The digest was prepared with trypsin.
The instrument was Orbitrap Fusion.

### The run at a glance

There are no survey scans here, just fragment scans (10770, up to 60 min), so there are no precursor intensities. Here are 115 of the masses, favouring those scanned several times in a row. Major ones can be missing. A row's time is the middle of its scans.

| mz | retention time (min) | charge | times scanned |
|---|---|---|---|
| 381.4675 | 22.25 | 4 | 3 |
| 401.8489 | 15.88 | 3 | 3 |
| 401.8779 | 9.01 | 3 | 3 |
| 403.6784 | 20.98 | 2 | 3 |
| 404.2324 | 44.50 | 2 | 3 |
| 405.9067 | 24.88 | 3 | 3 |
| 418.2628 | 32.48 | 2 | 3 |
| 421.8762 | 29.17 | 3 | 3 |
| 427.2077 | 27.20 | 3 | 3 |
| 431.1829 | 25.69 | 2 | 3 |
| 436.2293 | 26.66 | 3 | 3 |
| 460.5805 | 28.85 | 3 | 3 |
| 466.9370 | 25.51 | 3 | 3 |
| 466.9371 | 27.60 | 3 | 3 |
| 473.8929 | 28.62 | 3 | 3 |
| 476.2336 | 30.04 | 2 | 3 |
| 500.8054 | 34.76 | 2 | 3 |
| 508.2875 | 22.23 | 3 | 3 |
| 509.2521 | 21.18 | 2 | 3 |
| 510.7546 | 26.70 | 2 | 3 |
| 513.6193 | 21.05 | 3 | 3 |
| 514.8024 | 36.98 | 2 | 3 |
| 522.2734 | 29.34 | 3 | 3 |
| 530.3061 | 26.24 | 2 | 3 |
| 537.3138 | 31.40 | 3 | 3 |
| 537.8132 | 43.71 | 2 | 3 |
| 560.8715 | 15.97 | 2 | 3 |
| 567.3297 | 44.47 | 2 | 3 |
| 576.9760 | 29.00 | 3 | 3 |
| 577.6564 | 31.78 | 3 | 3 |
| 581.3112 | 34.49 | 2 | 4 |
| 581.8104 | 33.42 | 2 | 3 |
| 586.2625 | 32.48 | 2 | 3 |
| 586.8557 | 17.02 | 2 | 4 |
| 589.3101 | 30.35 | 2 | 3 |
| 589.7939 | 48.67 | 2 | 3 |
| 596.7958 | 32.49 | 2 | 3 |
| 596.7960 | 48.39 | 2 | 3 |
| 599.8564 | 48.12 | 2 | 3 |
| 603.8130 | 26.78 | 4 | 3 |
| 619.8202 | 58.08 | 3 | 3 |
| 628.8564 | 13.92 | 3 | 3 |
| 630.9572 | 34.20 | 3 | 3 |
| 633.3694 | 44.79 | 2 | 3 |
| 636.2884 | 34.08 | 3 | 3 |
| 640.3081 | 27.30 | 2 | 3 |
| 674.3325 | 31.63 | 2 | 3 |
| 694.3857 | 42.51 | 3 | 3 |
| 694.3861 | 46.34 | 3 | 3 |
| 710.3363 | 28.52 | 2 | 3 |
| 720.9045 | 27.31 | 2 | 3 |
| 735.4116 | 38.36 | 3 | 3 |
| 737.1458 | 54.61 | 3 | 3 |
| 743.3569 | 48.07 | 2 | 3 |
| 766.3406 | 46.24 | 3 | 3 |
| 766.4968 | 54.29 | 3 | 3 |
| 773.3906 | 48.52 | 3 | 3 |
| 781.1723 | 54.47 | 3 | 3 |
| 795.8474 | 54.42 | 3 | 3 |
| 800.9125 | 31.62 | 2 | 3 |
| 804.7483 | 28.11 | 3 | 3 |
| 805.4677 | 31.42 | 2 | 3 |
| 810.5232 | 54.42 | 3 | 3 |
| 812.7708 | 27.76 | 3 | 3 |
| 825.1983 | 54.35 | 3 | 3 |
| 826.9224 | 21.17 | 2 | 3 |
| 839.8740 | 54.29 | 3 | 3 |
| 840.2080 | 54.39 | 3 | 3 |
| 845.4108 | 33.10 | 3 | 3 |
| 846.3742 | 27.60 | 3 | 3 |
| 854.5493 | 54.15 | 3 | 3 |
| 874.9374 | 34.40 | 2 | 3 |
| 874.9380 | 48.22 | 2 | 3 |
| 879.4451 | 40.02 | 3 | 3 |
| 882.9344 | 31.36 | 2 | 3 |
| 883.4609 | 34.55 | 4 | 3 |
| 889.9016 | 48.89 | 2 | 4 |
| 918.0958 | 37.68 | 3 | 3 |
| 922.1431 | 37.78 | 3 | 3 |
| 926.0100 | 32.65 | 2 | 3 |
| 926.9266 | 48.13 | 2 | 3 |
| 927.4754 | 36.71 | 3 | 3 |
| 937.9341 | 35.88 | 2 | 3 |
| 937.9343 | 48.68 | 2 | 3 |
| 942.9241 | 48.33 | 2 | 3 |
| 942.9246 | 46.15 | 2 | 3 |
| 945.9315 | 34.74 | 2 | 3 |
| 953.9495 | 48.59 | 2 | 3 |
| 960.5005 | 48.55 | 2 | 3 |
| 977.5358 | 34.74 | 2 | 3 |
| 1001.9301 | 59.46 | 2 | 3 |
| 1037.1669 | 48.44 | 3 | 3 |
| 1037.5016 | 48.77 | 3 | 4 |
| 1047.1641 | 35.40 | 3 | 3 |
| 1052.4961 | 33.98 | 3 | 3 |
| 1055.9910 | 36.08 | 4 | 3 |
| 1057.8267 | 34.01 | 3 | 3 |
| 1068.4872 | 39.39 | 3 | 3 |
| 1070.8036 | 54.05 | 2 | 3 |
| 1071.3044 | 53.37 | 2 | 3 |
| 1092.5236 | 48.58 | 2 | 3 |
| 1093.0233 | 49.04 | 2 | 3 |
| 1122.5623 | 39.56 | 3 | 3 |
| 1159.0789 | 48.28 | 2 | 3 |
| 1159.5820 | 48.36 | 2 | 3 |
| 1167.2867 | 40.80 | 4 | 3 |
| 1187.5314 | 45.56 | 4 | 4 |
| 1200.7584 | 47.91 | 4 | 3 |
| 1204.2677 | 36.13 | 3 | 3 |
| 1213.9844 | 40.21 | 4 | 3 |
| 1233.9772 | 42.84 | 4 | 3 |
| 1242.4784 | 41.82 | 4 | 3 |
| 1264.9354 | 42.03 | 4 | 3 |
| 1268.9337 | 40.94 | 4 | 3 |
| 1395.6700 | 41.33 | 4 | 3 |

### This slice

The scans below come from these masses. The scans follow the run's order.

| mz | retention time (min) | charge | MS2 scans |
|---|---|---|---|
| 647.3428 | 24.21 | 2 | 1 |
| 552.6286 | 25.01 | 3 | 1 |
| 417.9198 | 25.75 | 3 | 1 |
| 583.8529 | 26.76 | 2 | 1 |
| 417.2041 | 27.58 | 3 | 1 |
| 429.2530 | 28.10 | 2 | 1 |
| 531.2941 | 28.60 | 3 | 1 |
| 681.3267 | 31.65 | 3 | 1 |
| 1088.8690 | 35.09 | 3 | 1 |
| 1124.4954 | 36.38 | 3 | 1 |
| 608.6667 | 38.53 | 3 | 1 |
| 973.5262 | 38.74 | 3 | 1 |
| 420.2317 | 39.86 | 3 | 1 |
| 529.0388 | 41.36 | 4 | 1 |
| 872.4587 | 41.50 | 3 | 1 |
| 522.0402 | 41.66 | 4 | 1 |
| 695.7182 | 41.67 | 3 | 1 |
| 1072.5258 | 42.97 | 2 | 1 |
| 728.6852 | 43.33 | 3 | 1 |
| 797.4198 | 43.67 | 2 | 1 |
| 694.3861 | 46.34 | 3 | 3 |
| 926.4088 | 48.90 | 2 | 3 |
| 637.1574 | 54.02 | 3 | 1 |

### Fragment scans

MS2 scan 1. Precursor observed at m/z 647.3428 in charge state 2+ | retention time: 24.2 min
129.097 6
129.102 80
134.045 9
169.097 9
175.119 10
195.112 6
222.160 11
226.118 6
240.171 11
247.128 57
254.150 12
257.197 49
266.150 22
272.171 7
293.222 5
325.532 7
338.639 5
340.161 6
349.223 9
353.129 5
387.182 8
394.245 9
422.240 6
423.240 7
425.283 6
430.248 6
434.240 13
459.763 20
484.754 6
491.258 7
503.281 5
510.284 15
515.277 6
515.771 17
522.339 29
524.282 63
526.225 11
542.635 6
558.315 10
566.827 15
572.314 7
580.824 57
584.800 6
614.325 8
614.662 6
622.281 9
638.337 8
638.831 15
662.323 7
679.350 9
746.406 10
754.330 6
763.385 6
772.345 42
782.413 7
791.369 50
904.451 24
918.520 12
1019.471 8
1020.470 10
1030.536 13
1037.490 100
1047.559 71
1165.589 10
Sequence: KKPPAPAGNGELD
P(correct): 99%
Marked peaks: y1 = 134.045; y2 = 247.128; y8 = 772.345; y11 = 1037.490; y12 = 1165.589; b2 = 257.197; b5 = 522.339; b10 = 918.520; b10++ = 459.763; b11 = 1047.559; b11++ = 524.282; b12++ = 580.824; y8-H2O = 754.330; y11-H2O = 1019.471; y11-NH3 = 1020.470; b2-NH3 = 240.171; b9-H2O++ = 422.240; b11-NH3 = 1030.536; b11-H2O++ = 515.277; b11-NH3++ = 515.771; b12-NH3++ = 572.314; parent-H2O++ = 638.337; parent-NH3++ = 638.831; int(PA) = 169.097; int(PP) = 195.112; int(PAG) = 226.118; int(PPA) = 266.150; int(PAGN) = 340.161; int(KPPA) = 394.245; int(PPAPA) = 434.240; int(PPAPAG) = 491.258; int(PAGNGE) = 526.225

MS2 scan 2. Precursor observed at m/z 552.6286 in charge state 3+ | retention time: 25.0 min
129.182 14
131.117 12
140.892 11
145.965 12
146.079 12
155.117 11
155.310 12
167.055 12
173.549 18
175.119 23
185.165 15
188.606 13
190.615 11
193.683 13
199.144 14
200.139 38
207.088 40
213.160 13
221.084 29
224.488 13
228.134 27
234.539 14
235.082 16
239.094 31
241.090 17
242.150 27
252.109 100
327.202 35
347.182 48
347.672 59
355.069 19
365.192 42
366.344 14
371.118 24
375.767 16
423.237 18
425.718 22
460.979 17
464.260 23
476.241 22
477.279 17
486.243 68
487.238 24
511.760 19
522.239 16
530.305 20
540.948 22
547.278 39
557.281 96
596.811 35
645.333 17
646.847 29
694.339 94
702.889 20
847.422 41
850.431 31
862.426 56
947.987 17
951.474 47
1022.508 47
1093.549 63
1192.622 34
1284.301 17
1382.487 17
Sequence: HNLVVAATGVHAHSSR
P(correct): 99%
Marked peaks: y1 = 175.119; y4 = 486.243; y5 = 557.281; y6 = 694.339; y6++ = 347.672; y8 = 850.431; y8++ = 425.718; y9 = 951.474; y9++ = 476.241; y10 = 1022.508; y10++ = 511.760; y11 = 1093.549; y11++ = 547.278; y12 = 1192.622; y12++ = 596.811; y14++ = 702.889; b2 = 252.109; b3 = 365.192; b4 = 464.260; b2-NH3 = 235.082; b3-H2O = 347.182; b9-H2O++ = 423.237; int(LV-CO) = 185.165; int(VV) = 199.144; int(NL-CO) = 200.139; int(LV) = 213.160; int(NL) = 228.134; int(VAA) = 242.150; int(NLV) = 327.202

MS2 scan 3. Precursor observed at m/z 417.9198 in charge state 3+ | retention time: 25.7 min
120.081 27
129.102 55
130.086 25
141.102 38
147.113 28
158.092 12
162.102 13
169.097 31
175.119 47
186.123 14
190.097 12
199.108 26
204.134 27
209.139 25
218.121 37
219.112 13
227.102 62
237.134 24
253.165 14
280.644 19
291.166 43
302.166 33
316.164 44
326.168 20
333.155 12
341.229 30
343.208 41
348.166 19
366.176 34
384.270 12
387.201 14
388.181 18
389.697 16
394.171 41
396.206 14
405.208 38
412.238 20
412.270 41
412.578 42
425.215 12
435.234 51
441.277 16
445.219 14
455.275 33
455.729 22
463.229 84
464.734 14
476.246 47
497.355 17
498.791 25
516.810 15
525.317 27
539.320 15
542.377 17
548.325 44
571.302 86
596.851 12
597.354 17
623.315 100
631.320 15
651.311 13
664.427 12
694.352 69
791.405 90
Sequence: RVGVIRPMPAR
P(correct): 99%
Marked peaks: y1 = 175.119; y3 = 343.208; y5 = 571.302; y9++ = 498.791; y10++ = 548.325; b4 = 412.270; b6++ = 341.229; b8++ = 455.275; b10++ = 539.320; y1-NH3 = 158.092; b2-NH3++ = 120.081; b6-NH3 = 664.427; a4 = 384.270
Looks chimeric with: PEVHPAFANSGK, 3+, precursor 418.55. Ions: y1 = 147.113; y2 = 204.134; b2 = 227.102; y3 = 291.166; b3 = 326.168; y4 = 405.208; b4 = 463.229; y5 = 476.246; y6 = 623.315; b6 = 631.320; y7 = 694.352; y8 = 791.405

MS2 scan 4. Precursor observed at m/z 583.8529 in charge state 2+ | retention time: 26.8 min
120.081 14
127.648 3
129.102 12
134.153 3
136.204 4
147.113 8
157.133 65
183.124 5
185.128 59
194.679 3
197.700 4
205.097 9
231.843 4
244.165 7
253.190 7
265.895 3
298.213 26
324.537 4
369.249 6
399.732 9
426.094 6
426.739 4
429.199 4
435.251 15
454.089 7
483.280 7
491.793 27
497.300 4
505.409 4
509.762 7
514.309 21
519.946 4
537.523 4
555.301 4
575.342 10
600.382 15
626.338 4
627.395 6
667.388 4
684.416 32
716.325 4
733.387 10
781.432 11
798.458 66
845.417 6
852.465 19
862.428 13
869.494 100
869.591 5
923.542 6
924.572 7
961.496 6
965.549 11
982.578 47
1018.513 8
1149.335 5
Sequence: AIIANGINRPK
P(correct): 99%
Marked peaks: y1 = 147.113; y2 = 244.165; y4 = 514.309; y5 = 627.395; y6 = 684.416; y7 = 798.458; y7++ = 399.732; y8 = 869.494; y8++ = 435.251; y9 = 982.578; y9++ = 491.793; b2 = 185.128; b3 = 298.213; b4 = 369.249; b9 = 923.542; y1-H2O = 129.102; y6-NH3 = 667.388; y7-NH3 = 781.432; y8-NH3 = 852.465; y8-NH3++ = 426.739; y9-NH3 = 965.549; y9-NH3++ = 483.280; a2 = 157.133; parent-NH3++ = 575.342
Looks chimeric with: FGVETDRVDK, 2+, precursor 583.30. Ions: b2 = 205.097; y6 = 733.387; y7 = 862.428; y8 = 961.496; y9 = 1018.513

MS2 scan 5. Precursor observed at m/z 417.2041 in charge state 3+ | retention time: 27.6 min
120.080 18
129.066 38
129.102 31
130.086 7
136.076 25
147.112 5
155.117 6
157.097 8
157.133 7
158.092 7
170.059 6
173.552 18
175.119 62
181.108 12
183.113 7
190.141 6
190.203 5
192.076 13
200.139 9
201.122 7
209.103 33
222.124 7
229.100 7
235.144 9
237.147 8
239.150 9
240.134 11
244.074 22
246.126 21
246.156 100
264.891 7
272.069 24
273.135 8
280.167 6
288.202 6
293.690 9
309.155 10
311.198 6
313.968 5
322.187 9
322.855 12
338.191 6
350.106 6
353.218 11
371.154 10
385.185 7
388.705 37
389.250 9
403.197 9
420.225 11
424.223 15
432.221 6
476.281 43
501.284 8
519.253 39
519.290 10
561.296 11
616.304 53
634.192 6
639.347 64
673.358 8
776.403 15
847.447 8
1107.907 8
Sequence: EC[Carbamidomethyl]IAHYSTLR
P(correct): 99%
Marked peaks: y1 = 175.119; y2 = 288.202; y3 = 389.250; y4 = 476.281; y5 = 639.347; y6 = 776.403; y6++ = 388.705; y7 = 847.447; y7++ = 424.223; y1-NH3 = 158.092; b2-H2O = 272.069; int(IAH) = 322.187; immonium Y = 136.076

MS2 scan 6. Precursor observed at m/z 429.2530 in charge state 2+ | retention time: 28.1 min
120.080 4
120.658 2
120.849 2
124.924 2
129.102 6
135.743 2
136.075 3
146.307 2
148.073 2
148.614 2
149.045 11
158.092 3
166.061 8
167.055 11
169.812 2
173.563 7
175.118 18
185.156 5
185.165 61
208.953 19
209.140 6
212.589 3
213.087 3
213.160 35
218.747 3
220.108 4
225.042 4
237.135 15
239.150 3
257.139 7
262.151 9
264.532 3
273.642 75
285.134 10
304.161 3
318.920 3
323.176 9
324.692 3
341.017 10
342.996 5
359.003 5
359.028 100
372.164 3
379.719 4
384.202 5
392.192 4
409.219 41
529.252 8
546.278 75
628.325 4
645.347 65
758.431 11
Sequence: VLVHFSR
P(correct): 99%
Marked peaks: y1 = 175.118; y2 = 262.151; y3 = 409.219; y4 = 546.278; y4++ = 273.642; y5 = 645.347; y5++ = 323.176; y6 = 758.431; y6++ = 379.719; b2 = 213.160; y1-NH3 = 158.092; y3-NH3 = 392.192; y4-NH3 = 529.252; y5-NH3 = 628.325; a2 = 185.165; int(VH-CO) = 209.140; int(VH) = 237.135; int(HF-CO) = 257.139; int(HF) = 285.134; int(HFS) = 372.164; int(VHF) = 384.202; immonium F = 120.080

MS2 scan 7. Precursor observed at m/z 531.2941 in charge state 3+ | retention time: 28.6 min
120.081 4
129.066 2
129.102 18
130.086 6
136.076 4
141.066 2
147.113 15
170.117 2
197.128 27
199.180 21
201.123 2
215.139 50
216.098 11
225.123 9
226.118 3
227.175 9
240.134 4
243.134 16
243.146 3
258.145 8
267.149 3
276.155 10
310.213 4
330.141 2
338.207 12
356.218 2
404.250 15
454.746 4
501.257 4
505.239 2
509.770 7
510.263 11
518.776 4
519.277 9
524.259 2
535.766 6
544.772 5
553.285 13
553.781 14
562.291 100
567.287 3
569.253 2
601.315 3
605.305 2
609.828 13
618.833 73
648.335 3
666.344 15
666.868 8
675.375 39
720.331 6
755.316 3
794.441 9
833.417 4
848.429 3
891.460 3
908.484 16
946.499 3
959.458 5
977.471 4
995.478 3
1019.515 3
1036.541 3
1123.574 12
Sequence: ELLLSQNKFDKEK
P(correct): 99%
Marked peaks: y1 = 147.113; y2 = 276.155; y3 = 404.250; y4 = 519.277; y5 = 666.344; y6 = 794.441; y7 = 908.484; y7++ = 454.746; y8 = 1036.541; y8++ = 518.776; y9 = 1123.574; y9++ = 562.291; y10++ = 618.833; y11++ = 675.375; b2 = 243.134; b3 = 356.218; y1-H2O = 129.102; y1-NH3 = 130.086; y2-H2O = 258.145; y5-H2O = 648.335; y7-NH3 = 891.460; y8-NH3 = 1019.515; y8-H2O++ = 509.770; y8-NH3++ = 510.263; y9-H2O++ = 553.285; y9-NH3++ = 553.781; y10-H2O++ = 609.828; b2-H2O = 225.123; b3-H2O = 338.207; a2 = 215.139; int(LL-CO) = 199.180; int(LS) = 201.123; int(SQ) = 216.098; int(LL) = 227.175; int(NK) = 243.146; int(SQN) = 330.141; int(NKFD) = 505.239; immonium F = 120.081

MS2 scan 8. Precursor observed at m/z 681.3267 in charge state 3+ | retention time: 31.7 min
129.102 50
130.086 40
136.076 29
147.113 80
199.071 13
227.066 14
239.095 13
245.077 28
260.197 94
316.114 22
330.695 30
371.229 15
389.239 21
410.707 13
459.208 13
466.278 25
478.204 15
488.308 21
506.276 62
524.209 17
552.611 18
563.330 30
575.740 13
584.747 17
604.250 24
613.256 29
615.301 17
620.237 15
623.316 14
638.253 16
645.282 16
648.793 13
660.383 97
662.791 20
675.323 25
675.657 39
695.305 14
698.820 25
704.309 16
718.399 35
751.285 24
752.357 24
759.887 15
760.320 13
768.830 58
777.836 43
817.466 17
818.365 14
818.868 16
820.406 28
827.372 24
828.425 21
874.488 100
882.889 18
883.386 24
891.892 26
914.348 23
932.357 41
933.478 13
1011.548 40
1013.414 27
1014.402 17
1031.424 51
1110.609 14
Sequence: EDAAHNMYVHGVTEVEIK
P(correct): 99%
Marked peaks: y1 = 147.113; y2 = 260.197; y3 = 389.239; y4 = 488.308; y6 = 718.399; y7 = 817.466; y8 = 874.488; y9 = 1011.548; y9++ = 506.276; y10 = 1110.609; y13++ = 759.887; b2 = 245.077; b3 = 316.114; b5 = 524.209; b6 = 638.253; b8 = 932.357; b9 = 1031.424; b10++ = 584.747; b11++ = 613.256; b12++ = 662.791; b14++ = 777.836; b15++ = 827.372; b16++ = 891.892; y1-H2O = 129.102; y1-NH3 = 130.086; y3-H2O = 371.229; b2-H2O = 227.066; b6-H2O = 620.237; b7-H2O = 751.285; b8-H2O = 914.348; b9-H2O = 1013.414; b9-NH3 = 1014.402; b10-H2O++ = 575.740; b11-H2O++ = 604.250; b13-H2O++ = 704.309; b14-H2O++ = 768.830; b15-H2O++ = 818.365; b16-H2O++ = 882.889; b16-NH3++ = 883.386; parent-H2O+++ = 675.323; parent-NH3+++ = 675.657; int(TEVE) = 459.208; immonium Y = 136.076; b15-H2O++ 13C = 818.868
Looks chimeric with: AQHAAAQAALGGTSFPPPPPR, 3+, precursor 681.36. Ions: y4 = 466.278; y5 = 563.330; y6 = 660.383; b9 = 820.406

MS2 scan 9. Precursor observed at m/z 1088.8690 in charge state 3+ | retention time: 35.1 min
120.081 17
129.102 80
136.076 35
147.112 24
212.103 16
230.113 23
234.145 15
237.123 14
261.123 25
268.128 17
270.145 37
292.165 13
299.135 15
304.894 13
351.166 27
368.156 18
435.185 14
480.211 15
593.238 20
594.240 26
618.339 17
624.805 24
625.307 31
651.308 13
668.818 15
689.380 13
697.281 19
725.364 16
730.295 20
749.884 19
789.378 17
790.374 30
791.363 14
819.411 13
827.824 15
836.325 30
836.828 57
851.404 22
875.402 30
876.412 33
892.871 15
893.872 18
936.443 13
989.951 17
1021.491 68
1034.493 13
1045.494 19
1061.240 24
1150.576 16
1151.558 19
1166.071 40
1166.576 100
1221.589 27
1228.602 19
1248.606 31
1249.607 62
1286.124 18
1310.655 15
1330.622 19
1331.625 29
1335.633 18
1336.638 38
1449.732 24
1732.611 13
Sequence: FEKPNSSPNSLEPSTTVLSPYISHGC[Carbamidomethyl]LSSK picked at isotope +1
P(correct): 90%
Marked peaks: y1 = 147.112; y2 = 234.145; y6 = 651.308; y8 = 875.402; y10 = 1151.558; y11 = 1248.606; y11++ = 624.805; y12 = 1335.633; b7 = 790.374; b12 = 1330.622; y1-H2O = 129.102; y23-H2O++ = 1228.602; immonium F = 120.081; immonium Y = 136.076; y11++ 13C = 625.307; y8 13C = 876.412; y11 13C = 1249.607; b12 13C = 1331.625; y12 13C = 1336.638

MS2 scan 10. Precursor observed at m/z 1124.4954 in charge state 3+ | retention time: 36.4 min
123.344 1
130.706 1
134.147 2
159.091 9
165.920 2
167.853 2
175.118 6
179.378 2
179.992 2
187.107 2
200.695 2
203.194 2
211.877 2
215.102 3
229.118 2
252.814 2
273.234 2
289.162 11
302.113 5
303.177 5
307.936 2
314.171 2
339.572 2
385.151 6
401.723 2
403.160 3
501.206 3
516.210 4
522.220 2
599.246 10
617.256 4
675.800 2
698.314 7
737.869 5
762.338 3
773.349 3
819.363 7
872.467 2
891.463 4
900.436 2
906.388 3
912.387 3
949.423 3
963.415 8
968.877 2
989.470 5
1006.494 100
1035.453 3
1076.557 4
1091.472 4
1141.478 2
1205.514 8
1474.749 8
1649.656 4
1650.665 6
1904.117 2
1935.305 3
Sequence: no peptide assigned

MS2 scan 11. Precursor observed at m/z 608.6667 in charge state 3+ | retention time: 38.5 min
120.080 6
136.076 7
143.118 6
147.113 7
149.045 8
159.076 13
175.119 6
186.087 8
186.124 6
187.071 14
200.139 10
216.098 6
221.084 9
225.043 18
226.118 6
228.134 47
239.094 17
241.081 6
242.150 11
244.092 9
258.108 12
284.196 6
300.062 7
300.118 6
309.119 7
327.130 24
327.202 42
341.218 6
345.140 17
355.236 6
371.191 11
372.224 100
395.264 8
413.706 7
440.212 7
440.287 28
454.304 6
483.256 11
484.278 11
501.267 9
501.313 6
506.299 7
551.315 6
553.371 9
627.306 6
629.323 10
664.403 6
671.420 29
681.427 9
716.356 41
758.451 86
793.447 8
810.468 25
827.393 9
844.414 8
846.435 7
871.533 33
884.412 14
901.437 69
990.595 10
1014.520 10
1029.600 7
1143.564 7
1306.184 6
Sequence: LNVLLQEIGQSQEPGAK
P(correct): 99%
Marked peaks: y1 = 147.113; y4 = 372.224; y5 = 501.267; y6 = 629.323; y7 = 716.356; y8 = 844.414; y9 = 901.437; y10 = 1014.520; y11 = 1143.564; b2 = 228.134; b3 = 327.202; b4 = 440.287; b5 = 553.371; b6 = 681.427; b7 = 810.468; y5-H2O = 483.256; y8-NH3 = 827.393; y8-H2O++ = 413.706; y9-NH3 = 884.412; y12-H2O++ = 627.306; b6-NH3 = 664.403; b7-NH3 = 793.447; a2 = 200.139; int(GQ) = 186.087; int(QS) = 216.098; int(PGA) = 226.118; int(LQ) = 242.150; int(QE) = 258.108; int(SQE-H2O) = 327.130; int(SQE) = 345.140; int(LLQ) = 355.236; int(LQE) = 371.191; int(VLLQ) = 454.304; int(LLQE) = 484.278

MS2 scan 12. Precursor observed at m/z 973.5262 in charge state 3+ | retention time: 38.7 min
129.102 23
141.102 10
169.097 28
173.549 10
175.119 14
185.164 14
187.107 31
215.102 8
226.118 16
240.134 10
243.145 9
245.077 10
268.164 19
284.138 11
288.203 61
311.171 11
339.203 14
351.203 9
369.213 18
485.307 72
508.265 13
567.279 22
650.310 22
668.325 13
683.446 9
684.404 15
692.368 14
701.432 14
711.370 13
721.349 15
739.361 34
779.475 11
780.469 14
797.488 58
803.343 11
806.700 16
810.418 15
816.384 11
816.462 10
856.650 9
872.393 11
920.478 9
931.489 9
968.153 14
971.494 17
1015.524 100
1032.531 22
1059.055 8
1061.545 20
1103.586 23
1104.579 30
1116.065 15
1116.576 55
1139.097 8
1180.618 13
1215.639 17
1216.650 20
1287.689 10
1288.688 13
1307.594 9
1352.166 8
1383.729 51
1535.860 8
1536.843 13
Sequence: NKLNLTLPPGSIDTAPAVTPSNMTPQLK
P(correct): 90%
Marked peaks: y4 = 485.307; y9 = 1015.524; y9++ = 508.265; y10 = 1116.576; y11 = 1215.639; y13 = 1383.729; y13++ = 692.368; y21++ = 1061.545; b2 = 243.145; b6 = 684.404; b7 = 797.488; y1-H2O = 129.102; y24-NH3++ = 1216.650; b2-NH3 = 226.118; b3-NH3 = 339.203; b7-H2O = 779.475; b7-NH3 = 780.469; int(AP-CO) = 141.102; int(AP) = 169.097; int(APA) = 240.134; int(PAV) = 268.164; int(PAVT) = 369.213; int(PPGSID) = 567.279

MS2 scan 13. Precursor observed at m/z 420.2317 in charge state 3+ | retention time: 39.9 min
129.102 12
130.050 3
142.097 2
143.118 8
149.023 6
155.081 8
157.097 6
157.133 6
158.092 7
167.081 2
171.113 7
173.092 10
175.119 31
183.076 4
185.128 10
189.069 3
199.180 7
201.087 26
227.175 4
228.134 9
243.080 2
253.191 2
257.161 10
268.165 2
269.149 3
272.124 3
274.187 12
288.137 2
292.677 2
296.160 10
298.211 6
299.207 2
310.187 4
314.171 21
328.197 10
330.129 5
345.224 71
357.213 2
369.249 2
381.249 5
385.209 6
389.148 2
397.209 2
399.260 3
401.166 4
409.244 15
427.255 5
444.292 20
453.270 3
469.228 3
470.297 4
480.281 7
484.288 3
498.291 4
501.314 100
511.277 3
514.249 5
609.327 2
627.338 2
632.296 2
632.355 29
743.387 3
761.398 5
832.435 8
Sequence: EALLAEMGVAVR
P(correct): 99%
Marked peaks: y1 = 175.119; y2 = 274.187; y3 = 345.224; y4 = 444.292; y5 = 501.314; y6 = 632.355; y7 = 761.398; y8 = 832.435; b2 = 201.087; b3 = 314.171; b4 = 427.255; b5 = 498.291; b6 = 627.338; y1-NH3 = 158.092; y2-NH3 = 257.161; y3-NH3 = 328.197; y5-NH3 = 484.288; y7-H2O = 743.387; b2-H2O = 183.076; b3-H2O = 296.160; b4-H2O = 409.244; b5-H2O = 480.281; b6-H2O = 609.327; a2 = 173.092; a4 = 399.260; a5 = 470.297; int(GV-CO) = 129.102; int(VA-CO) = 143.118; int(GV) = 157.097; int(AL-CO) = 157.133; int(VA) = 171.113; int(AL) = 185.128; int(MG) = 189.069; int(LL-CO) = 199.180; int(LL) = 227.175; int(GVA) = 228.134; int(MGV) = 288.137; int(ALL) = 298.211; int(ALLA) = 369.249; int(AEMG) = 389.148

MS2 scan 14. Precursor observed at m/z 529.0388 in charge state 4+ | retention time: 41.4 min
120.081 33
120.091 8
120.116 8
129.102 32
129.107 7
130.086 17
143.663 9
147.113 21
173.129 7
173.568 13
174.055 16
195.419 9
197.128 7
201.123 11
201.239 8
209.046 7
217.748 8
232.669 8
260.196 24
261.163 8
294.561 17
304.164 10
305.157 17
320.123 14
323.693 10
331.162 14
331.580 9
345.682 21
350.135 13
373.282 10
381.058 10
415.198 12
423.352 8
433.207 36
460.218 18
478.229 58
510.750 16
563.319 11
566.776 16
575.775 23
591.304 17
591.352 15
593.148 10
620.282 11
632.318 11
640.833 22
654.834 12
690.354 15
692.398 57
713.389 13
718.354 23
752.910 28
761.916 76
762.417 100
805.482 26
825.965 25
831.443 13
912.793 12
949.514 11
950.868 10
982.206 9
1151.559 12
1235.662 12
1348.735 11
Sequence: KSDFIPYRDSVLTW[Dioxidation]LLK
P(correct): 90%
Marked peaks: y1 = 147.113; y2 = 260.196; y3 = 373.282; y4 = 591.352; y5 = 692.398; y6 = 805.482; y11++ = 713.389; y12++ = 761.916; y15++ = 949.514; b3 = 331.162; b4 = 478.229; b11++ = 654.834; y1-H2O = 129.102; y1-NH3 = 130.086; y12-H2O++ = 752.910; b4-H2O = 460.218; int(SDF) = 350.135; int(LTW[Dioxidation]-H2O) = 415.198; int(LTW[Dioxidation]) = 433.207; int(PYRDSV) = 718.354; immonium F = 120.081; y12++ 13C = 762.417

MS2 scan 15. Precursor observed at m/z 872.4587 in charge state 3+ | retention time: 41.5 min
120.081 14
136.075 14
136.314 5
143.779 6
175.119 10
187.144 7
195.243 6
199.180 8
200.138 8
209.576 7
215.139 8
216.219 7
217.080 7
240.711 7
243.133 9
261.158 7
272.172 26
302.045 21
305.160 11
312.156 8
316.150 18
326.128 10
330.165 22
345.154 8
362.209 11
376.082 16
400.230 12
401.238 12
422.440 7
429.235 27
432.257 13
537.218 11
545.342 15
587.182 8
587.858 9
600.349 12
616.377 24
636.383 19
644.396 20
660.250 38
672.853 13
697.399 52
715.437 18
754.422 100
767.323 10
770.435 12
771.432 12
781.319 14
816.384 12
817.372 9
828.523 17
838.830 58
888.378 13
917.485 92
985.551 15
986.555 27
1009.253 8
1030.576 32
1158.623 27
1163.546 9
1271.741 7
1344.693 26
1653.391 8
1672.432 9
Sequence: INDVVEVGSGNGTTLQLYGPSIQPR picked at isotope +1
P(correct): 85%
Alternatives: INDVVEVGSGN[Deamidated]GTTLQLYGPSIQPR 5%
The 1 Da shift has two readings: isotope or deamidation.
Marked peaks under the best match: y1 = 175.119; y2 = 272.172; y3 = 400.230; y5 = 600.349; y6 = 697.399; y7 = 754.422; y8 = 917.485; y9 = 1030.576; y10 = 1158.623; a2 = 200.138; immonium Y = 136.075

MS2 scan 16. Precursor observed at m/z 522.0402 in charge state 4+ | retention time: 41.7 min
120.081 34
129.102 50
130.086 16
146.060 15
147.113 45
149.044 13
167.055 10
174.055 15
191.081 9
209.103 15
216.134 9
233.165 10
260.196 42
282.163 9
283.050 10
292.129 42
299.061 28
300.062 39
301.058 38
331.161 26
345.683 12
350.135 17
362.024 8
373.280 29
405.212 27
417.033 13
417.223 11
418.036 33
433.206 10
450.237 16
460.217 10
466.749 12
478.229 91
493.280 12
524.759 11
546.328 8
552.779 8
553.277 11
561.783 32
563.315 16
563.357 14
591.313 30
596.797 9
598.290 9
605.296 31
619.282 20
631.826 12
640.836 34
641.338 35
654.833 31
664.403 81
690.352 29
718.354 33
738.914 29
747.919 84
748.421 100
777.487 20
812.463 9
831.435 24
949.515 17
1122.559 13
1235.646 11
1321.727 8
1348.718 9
Relative to scan 14, the neutral mass is about 27.99 Da lighter. Recurring here: scan 14's b3, b4, b11++, y1, y2 and y3. Shifted by that mass, divided by the ion's charge: that scan's y4 to 563.357, y5 to 664.403, y6 to 777.487, y12++ to 747.919.
Sequence: KSDFIPYRDSVLTW[Trp->Kynurenin]LLK
P(correct): 90%
Marked peaks: y1 = 147.113; y2 = 260.196; y3 = 373.280; y4 = 563.357; y5 = 664.403; y6 = 777.487; y12++ = 747.919; b2 = 216.134; b3 = 331.161; b4 = 478.229; b5 = 591.313; b9 = 1122.559; b9++ = 561.783; b10++ = 605.296; b11++ = 654.833; y1-H2O = 129.102; y1-NH3 = 130.086; y4-NH3 = 546.328; y12-H2O++ = 738.914; b4-H2O = 460.217; b9-H2O++ = 552.779; a4 = 450.237; a5 = 563.315; int(TW[Trp->Kynurenin]) = 292.129; int(SDF) = 350.135; int(LTW[Trp->Kynurenin]) = 405.212; int(PYR) = 417.223; int(PYRDS) = 619.282; int(PYRDSV) = 718.354; immonium F = 120.081; b9-H2O++ 13C = 553.277; y12++ 13C = 748.421

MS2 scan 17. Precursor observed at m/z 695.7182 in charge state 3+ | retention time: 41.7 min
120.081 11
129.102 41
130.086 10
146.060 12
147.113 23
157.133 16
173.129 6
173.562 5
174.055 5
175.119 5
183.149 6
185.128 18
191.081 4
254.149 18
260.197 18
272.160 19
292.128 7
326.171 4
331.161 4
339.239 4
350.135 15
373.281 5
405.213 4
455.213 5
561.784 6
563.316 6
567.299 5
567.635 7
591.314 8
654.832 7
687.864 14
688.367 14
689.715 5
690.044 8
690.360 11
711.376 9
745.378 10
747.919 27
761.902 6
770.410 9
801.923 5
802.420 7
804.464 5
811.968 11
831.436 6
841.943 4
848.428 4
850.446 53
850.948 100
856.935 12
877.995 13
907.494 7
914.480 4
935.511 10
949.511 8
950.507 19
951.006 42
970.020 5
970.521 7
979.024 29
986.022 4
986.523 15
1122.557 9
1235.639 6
The same neutral mass as scan 16, at another charge and at about the same time. The peaks in common include scan 16's b5, b9, b9++, b11++, y1, y2, y3 and y12++.
Sequence: KSDFIPYRDSVLTW[Trp->Kynurenin]LLK
P(correct): 90%
Marked peaks: y1 = 147.113; y2 = 260.197; y3 = 373.281; y12++ = 747.919; y13++ = 804.464; y14++ = 877.995; y15++ = 935.511; y16++ = 979.024; b3 = 331.161; b5 = 591.314; b6 = 688.367; b9 = 1122.557; b9++ = 561.784; b11++ = 654.832; b12++ = 711.376; b13++ = 761.902; b14++ = 856.935; b16++ = 970.020; y1-H2O = 129.102; y1-NH3 = 130.086; y16-NH3++ = 970.521; b14-NH3++ = 848.428; a5 = 563.316; parent-H2O+++ = 689.715; parent-NH3+++ = 690.044; int(SDF) = 350.135; int(LTW[Trp->Kynurenin]) = 405.213; immonium F = 120.081

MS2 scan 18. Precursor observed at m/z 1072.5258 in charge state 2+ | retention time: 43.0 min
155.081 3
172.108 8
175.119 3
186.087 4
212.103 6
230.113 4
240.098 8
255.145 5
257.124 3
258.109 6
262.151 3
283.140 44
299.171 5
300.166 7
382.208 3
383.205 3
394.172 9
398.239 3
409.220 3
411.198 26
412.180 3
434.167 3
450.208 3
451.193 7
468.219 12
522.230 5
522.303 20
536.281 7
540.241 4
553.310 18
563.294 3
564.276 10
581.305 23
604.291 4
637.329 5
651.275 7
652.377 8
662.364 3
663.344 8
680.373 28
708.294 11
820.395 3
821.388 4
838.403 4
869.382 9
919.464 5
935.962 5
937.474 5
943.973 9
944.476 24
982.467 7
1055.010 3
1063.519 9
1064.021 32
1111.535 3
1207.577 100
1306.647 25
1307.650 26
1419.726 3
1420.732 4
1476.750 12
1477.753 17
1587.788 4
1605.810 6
Sequence: QEPGQQGIVPQLCEDLFSR
P(correct): 99%
Marked peaks: y1 = 175.119; y2 = 262.151; y3 = 409.220; y4 = 522.303; y5 = 637.329; y7 = 869.382; y8 = 982.467; y10 = 1207.577; y10++ = 604.291; y11 = 1306.647; y12 = 1419.726; y13 = 1476.750; y17++ = 943.973; b2 = 258.109; b4 = 412.180; b5 = 540.241; b8 = 838.403; b9 = 937.474; y14-NH3 = 1587.788; b2-H2O = 240.098; b4-H2O = 394.172; b5-H2O = 522.230; b6-NH3 = 651.275; b7-NH3 = 708.294; b8-H2O = 820.395; b9-H2O = 919.464; a2 = 230.113; parent-H2O++ = 1063.519; parent-NH3++ = 1064.021; int(PG) = 155.081; int(GQ) = 186.087; int(QQ) = 257.124; int(PGQ) = 283.140; int(QGI) = 299.171; int(QGIV) = 398.239; int(PGQQ) = 411.198; int(PGQQG) = 468.219; int(PGQQGI) = 581.305; y11 13C = 1307.650; y12 13C = 1420.732; y13 13C = 1477.753

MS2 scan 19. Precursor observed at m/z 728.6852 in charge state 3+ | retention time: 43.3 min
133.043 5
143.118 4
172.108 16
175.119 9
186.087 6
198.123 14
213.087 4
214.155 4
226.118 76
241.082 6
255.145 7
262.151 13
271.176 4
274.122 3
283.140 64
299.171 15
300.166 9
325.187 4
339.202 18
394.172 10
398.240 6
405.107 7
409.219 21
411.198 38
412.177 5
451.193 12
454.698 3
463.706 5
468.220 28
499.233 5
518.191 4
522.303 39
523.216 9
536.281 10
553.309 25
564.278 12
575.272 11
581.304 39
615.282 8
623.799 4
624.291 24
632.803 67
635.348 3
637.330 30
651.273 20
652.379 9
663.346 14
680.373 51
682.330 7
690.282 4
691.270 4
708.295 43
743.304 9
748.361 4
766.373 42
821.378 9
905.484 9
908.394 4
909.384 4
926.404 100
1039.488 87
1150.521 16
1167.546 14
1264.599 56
Relative to scan 18, this peptide measures about 40.00 Da heavier. Recurring here: that scan's y1, y2, y3, y4 and y5.
Sequence: [Gln->pyro-Glu]-QEPGQQGIVPQLC[Carbamidomethyl]EDLFSR
P(correct): 99%
Marked peaks: y1 = 175.119; y2 = 262.151; y3 = 409.219; y4 = 522.303; y5 = 637.330; y6 = 766.373; y7 = 926.404; y7++ = 463.706; y8 = 1039.488; y9 = 1167.546; y10 = 1264.599; y10++ = 632.803; b2 = 241.082; b5 = 523.216; b6 = 651.273; b7 = 708.295; b8 = 821.378; y6-H2O = 748.361; y7-H2O = 908.394; y7-NH3 = 909.384; y7-H2O++ = 454.698; y9-NH3 = 1150.521; y9-H2O++ = 575.272; y10-H2O++ = 623.799; y10-NH3++ = 624.291; b7-H2O = 690.282; b7-NH3 = 691.270; a2 = 213.087; int(GQ) = 186.087; int(PQ-CO) = 198.123; int(PQ) = 226.118; int(LC[Carbamidomethyl]) = 274.122; int(PGQ) = 283.140; int(QGI) = 299.171; int(VPQ) = 325.187; int(PQL) = 339.202; int(QGIV) = 398.240; int(C[Carbamidomethyl]ED) = 405.107; int(PGQQ) = 411.198; int(PGQQG) = 468.220; int(PQLC[Carbamidomethyl]) = 499.233; int(LC[Carbamidomethyl]ED) = 518.191; int(PGQQGI) = 581.304; int(PQLC[Carbamidomethyl]ED) = 743.304; immonium C(cam) = 133.043

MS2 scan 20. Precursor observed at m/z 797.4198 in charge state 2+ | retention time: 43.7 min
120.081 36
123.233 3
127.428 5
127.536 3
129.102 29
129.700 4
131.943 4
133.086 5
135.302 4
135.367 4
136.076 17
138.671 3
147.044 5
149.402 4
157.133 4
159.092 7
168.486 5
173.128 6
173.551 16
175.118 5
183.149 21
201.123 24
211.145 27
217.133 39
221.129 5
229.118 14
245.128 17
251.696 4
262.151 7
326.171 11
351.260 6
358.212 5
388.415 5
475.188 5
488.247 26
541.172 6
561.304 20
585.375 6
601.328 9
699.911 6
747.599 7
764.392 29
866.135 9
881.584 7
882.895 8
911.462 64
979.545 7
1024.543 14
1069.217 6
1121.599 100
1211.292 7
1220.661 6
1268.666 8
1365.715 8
Sequence: DIPFPIFYLPESR
P(correct): 99%
Marked peaks: y1 = 175.118; y2 = 262.151; y4 = 488.247; y5 = 601.328; y6 = 764.392; y7 = 911.462; y8 = 1024.543; y9 = 1121.599; y9++ = 561.304; y10 = 1268.666; y11 = 1365.715; b2 = 229.118; b3 = 326.171; a2 = 201.123; int(IP-CO) = 183.149; int(IP) = 211.145; int(PF-CO) = 217.133; int(PF) = 245.128; int(IPF) = 358.212; immonium F = 120.081; immonium Y = 136.076

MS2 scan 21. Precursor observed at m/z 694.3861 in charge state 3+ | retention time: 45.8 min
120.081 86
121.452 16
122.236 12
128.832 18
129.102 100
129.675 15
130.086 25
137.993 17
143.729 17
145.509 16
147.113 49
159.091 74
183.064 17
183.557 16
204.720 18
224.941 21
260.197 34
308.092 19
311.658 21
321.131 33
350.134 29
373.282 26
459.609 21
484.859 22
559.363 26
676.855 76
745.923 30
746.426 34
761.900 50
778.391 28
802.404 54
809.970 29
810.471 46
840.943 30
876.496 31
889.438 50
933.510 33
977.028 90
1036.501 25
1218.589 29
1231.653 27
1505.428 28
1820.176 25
Compared with scan 16, this peptide measures about 4.00 Da lighter. Recurring here: scan 16's y1, y2 and y3. Shifted by that mass, divided by the ion's charge: that scan's y4 to 559.363, y12++ to 745.923.
Sequence: KSDFIPYRDSVLTWLLK
P(correct): 90%
Marked peaks: y1 = 147.113; y2 = 260.197; y3 = 373.282; y4 = 559.363; y12++ = 745.923; y15++ = 933.510; y16++ = 977.028; b13++ = 761.900; y1-H2O = 129.102; y1-NH3 = 130.086; int(SDF) = 350.134; immonium F = 120.081; immonium W = 159.091; y12++ 13C = 746.426

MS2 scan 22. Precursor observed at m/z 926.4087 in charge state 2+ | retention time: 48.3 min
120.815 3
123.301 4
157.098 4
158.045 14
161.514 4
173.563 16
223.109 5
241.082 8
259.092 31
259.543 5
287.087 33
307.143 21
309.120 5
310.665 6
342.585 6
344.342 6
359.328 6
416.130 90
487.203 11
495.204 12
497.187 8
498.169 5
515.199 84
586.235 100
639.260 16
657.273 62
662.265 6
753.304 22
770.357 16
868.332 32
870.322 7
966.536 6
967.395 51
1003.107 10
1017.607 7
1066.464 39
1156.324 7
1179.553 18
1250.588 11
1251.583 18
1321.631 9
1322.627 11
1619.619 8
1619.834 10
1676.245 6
Sequence: [Acetyl]-DDDTAVLVIDNGSGMC[Carbamidomethyl]K
P(correct): 85%
Marked peaks: y2 = 307.143; y4 = 495.204; y6 = 639.260; y7 = 753.304; y8 = 868.332; b1 = 158.045

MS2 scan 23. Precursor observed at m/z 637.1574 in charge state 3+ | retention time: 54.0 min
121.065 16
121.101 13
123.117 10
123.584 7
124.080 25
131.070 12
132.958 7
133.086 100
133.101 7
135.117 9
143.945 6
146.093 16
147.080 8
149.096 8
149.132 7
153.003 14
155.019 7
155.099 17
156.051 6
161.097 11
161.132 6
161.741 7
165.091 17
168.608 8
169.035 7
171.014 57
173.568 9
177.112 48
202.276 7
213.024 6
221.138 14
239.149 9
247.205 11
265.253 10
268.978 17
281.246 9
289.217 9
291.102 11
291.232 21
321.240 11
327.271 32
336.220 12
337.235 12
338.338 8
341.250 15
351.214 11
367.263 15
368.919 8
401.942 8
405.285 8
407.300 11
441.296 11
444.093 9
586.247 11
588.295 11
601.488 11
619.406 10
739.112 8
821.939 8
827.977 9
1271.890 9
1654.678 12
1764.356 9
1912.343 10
Sequence: none found

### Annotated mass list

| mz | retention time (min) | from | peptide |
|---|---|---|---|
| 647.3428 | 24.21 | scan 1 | KKPPAPAGNGELD |
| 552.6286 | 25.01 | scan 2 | HNLVVAATGVHAHSSR |
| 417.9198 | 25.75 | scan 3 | RVGVIRPMPAR |
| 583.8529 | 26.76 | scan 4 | AIIANGINRPK |
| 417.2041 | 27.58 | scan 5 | EC[Carbamidomethyl]IAHYSTLR |
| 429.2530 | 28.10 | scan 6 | VLVHFSR |
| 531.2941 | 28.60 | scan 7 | ELLLSQNKFDKEK |
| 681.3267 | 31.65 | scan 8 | EDAAHNMYVHGVTEVEIK |
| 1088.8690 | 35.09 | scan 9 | FEKPNSSPNSLEPSTTVLSPYISHGC[Carbamidomethyl]LSSK picked at isotope +1 |
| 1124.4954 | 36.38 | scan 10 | unlabelled |
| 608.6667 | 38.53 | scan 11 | LNVLLQEIGQSQEPGAK |
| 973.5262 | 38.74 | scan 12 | NKLNLTLPPGSIDTAPAVTPSNMTPQLK |
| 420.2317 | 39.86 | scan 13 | EALLAEMGVAVR |
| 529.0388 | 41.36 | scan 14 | KSDFIPYRDSVLTW[Dioxidation]LLK |
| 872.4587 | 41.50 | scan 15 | INDVVEVGSGNGTTLQLYGPSIQPR picked at isotope +1 |
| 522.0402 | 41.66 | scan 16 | KSDFIPYRDSVLTW[Trp->Kynurenin]LLK |
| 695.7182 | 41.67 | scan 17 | KSDFIPYRDSVLTW[Trp->Kynurenin]LLK |
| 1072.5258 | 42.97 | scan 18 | QEPGQQGIVPQLCEDLFSR |
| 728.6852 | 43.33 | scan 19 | [Gln->pyro-Glu]-QEPGQQGIVPQLC[Carbamidomethyl]EDLFSR |
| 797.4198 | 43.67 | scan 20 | DIPFPIFYLPESR |
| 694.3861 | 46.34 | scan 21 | KSDFIPYRDSVLTWLLK |
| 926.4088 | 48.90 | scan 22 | [Acetyl]-DDDTAVLVIDNGSGMC[Carbamidomethyl]K |
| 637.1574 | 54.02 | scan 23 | unlabelled |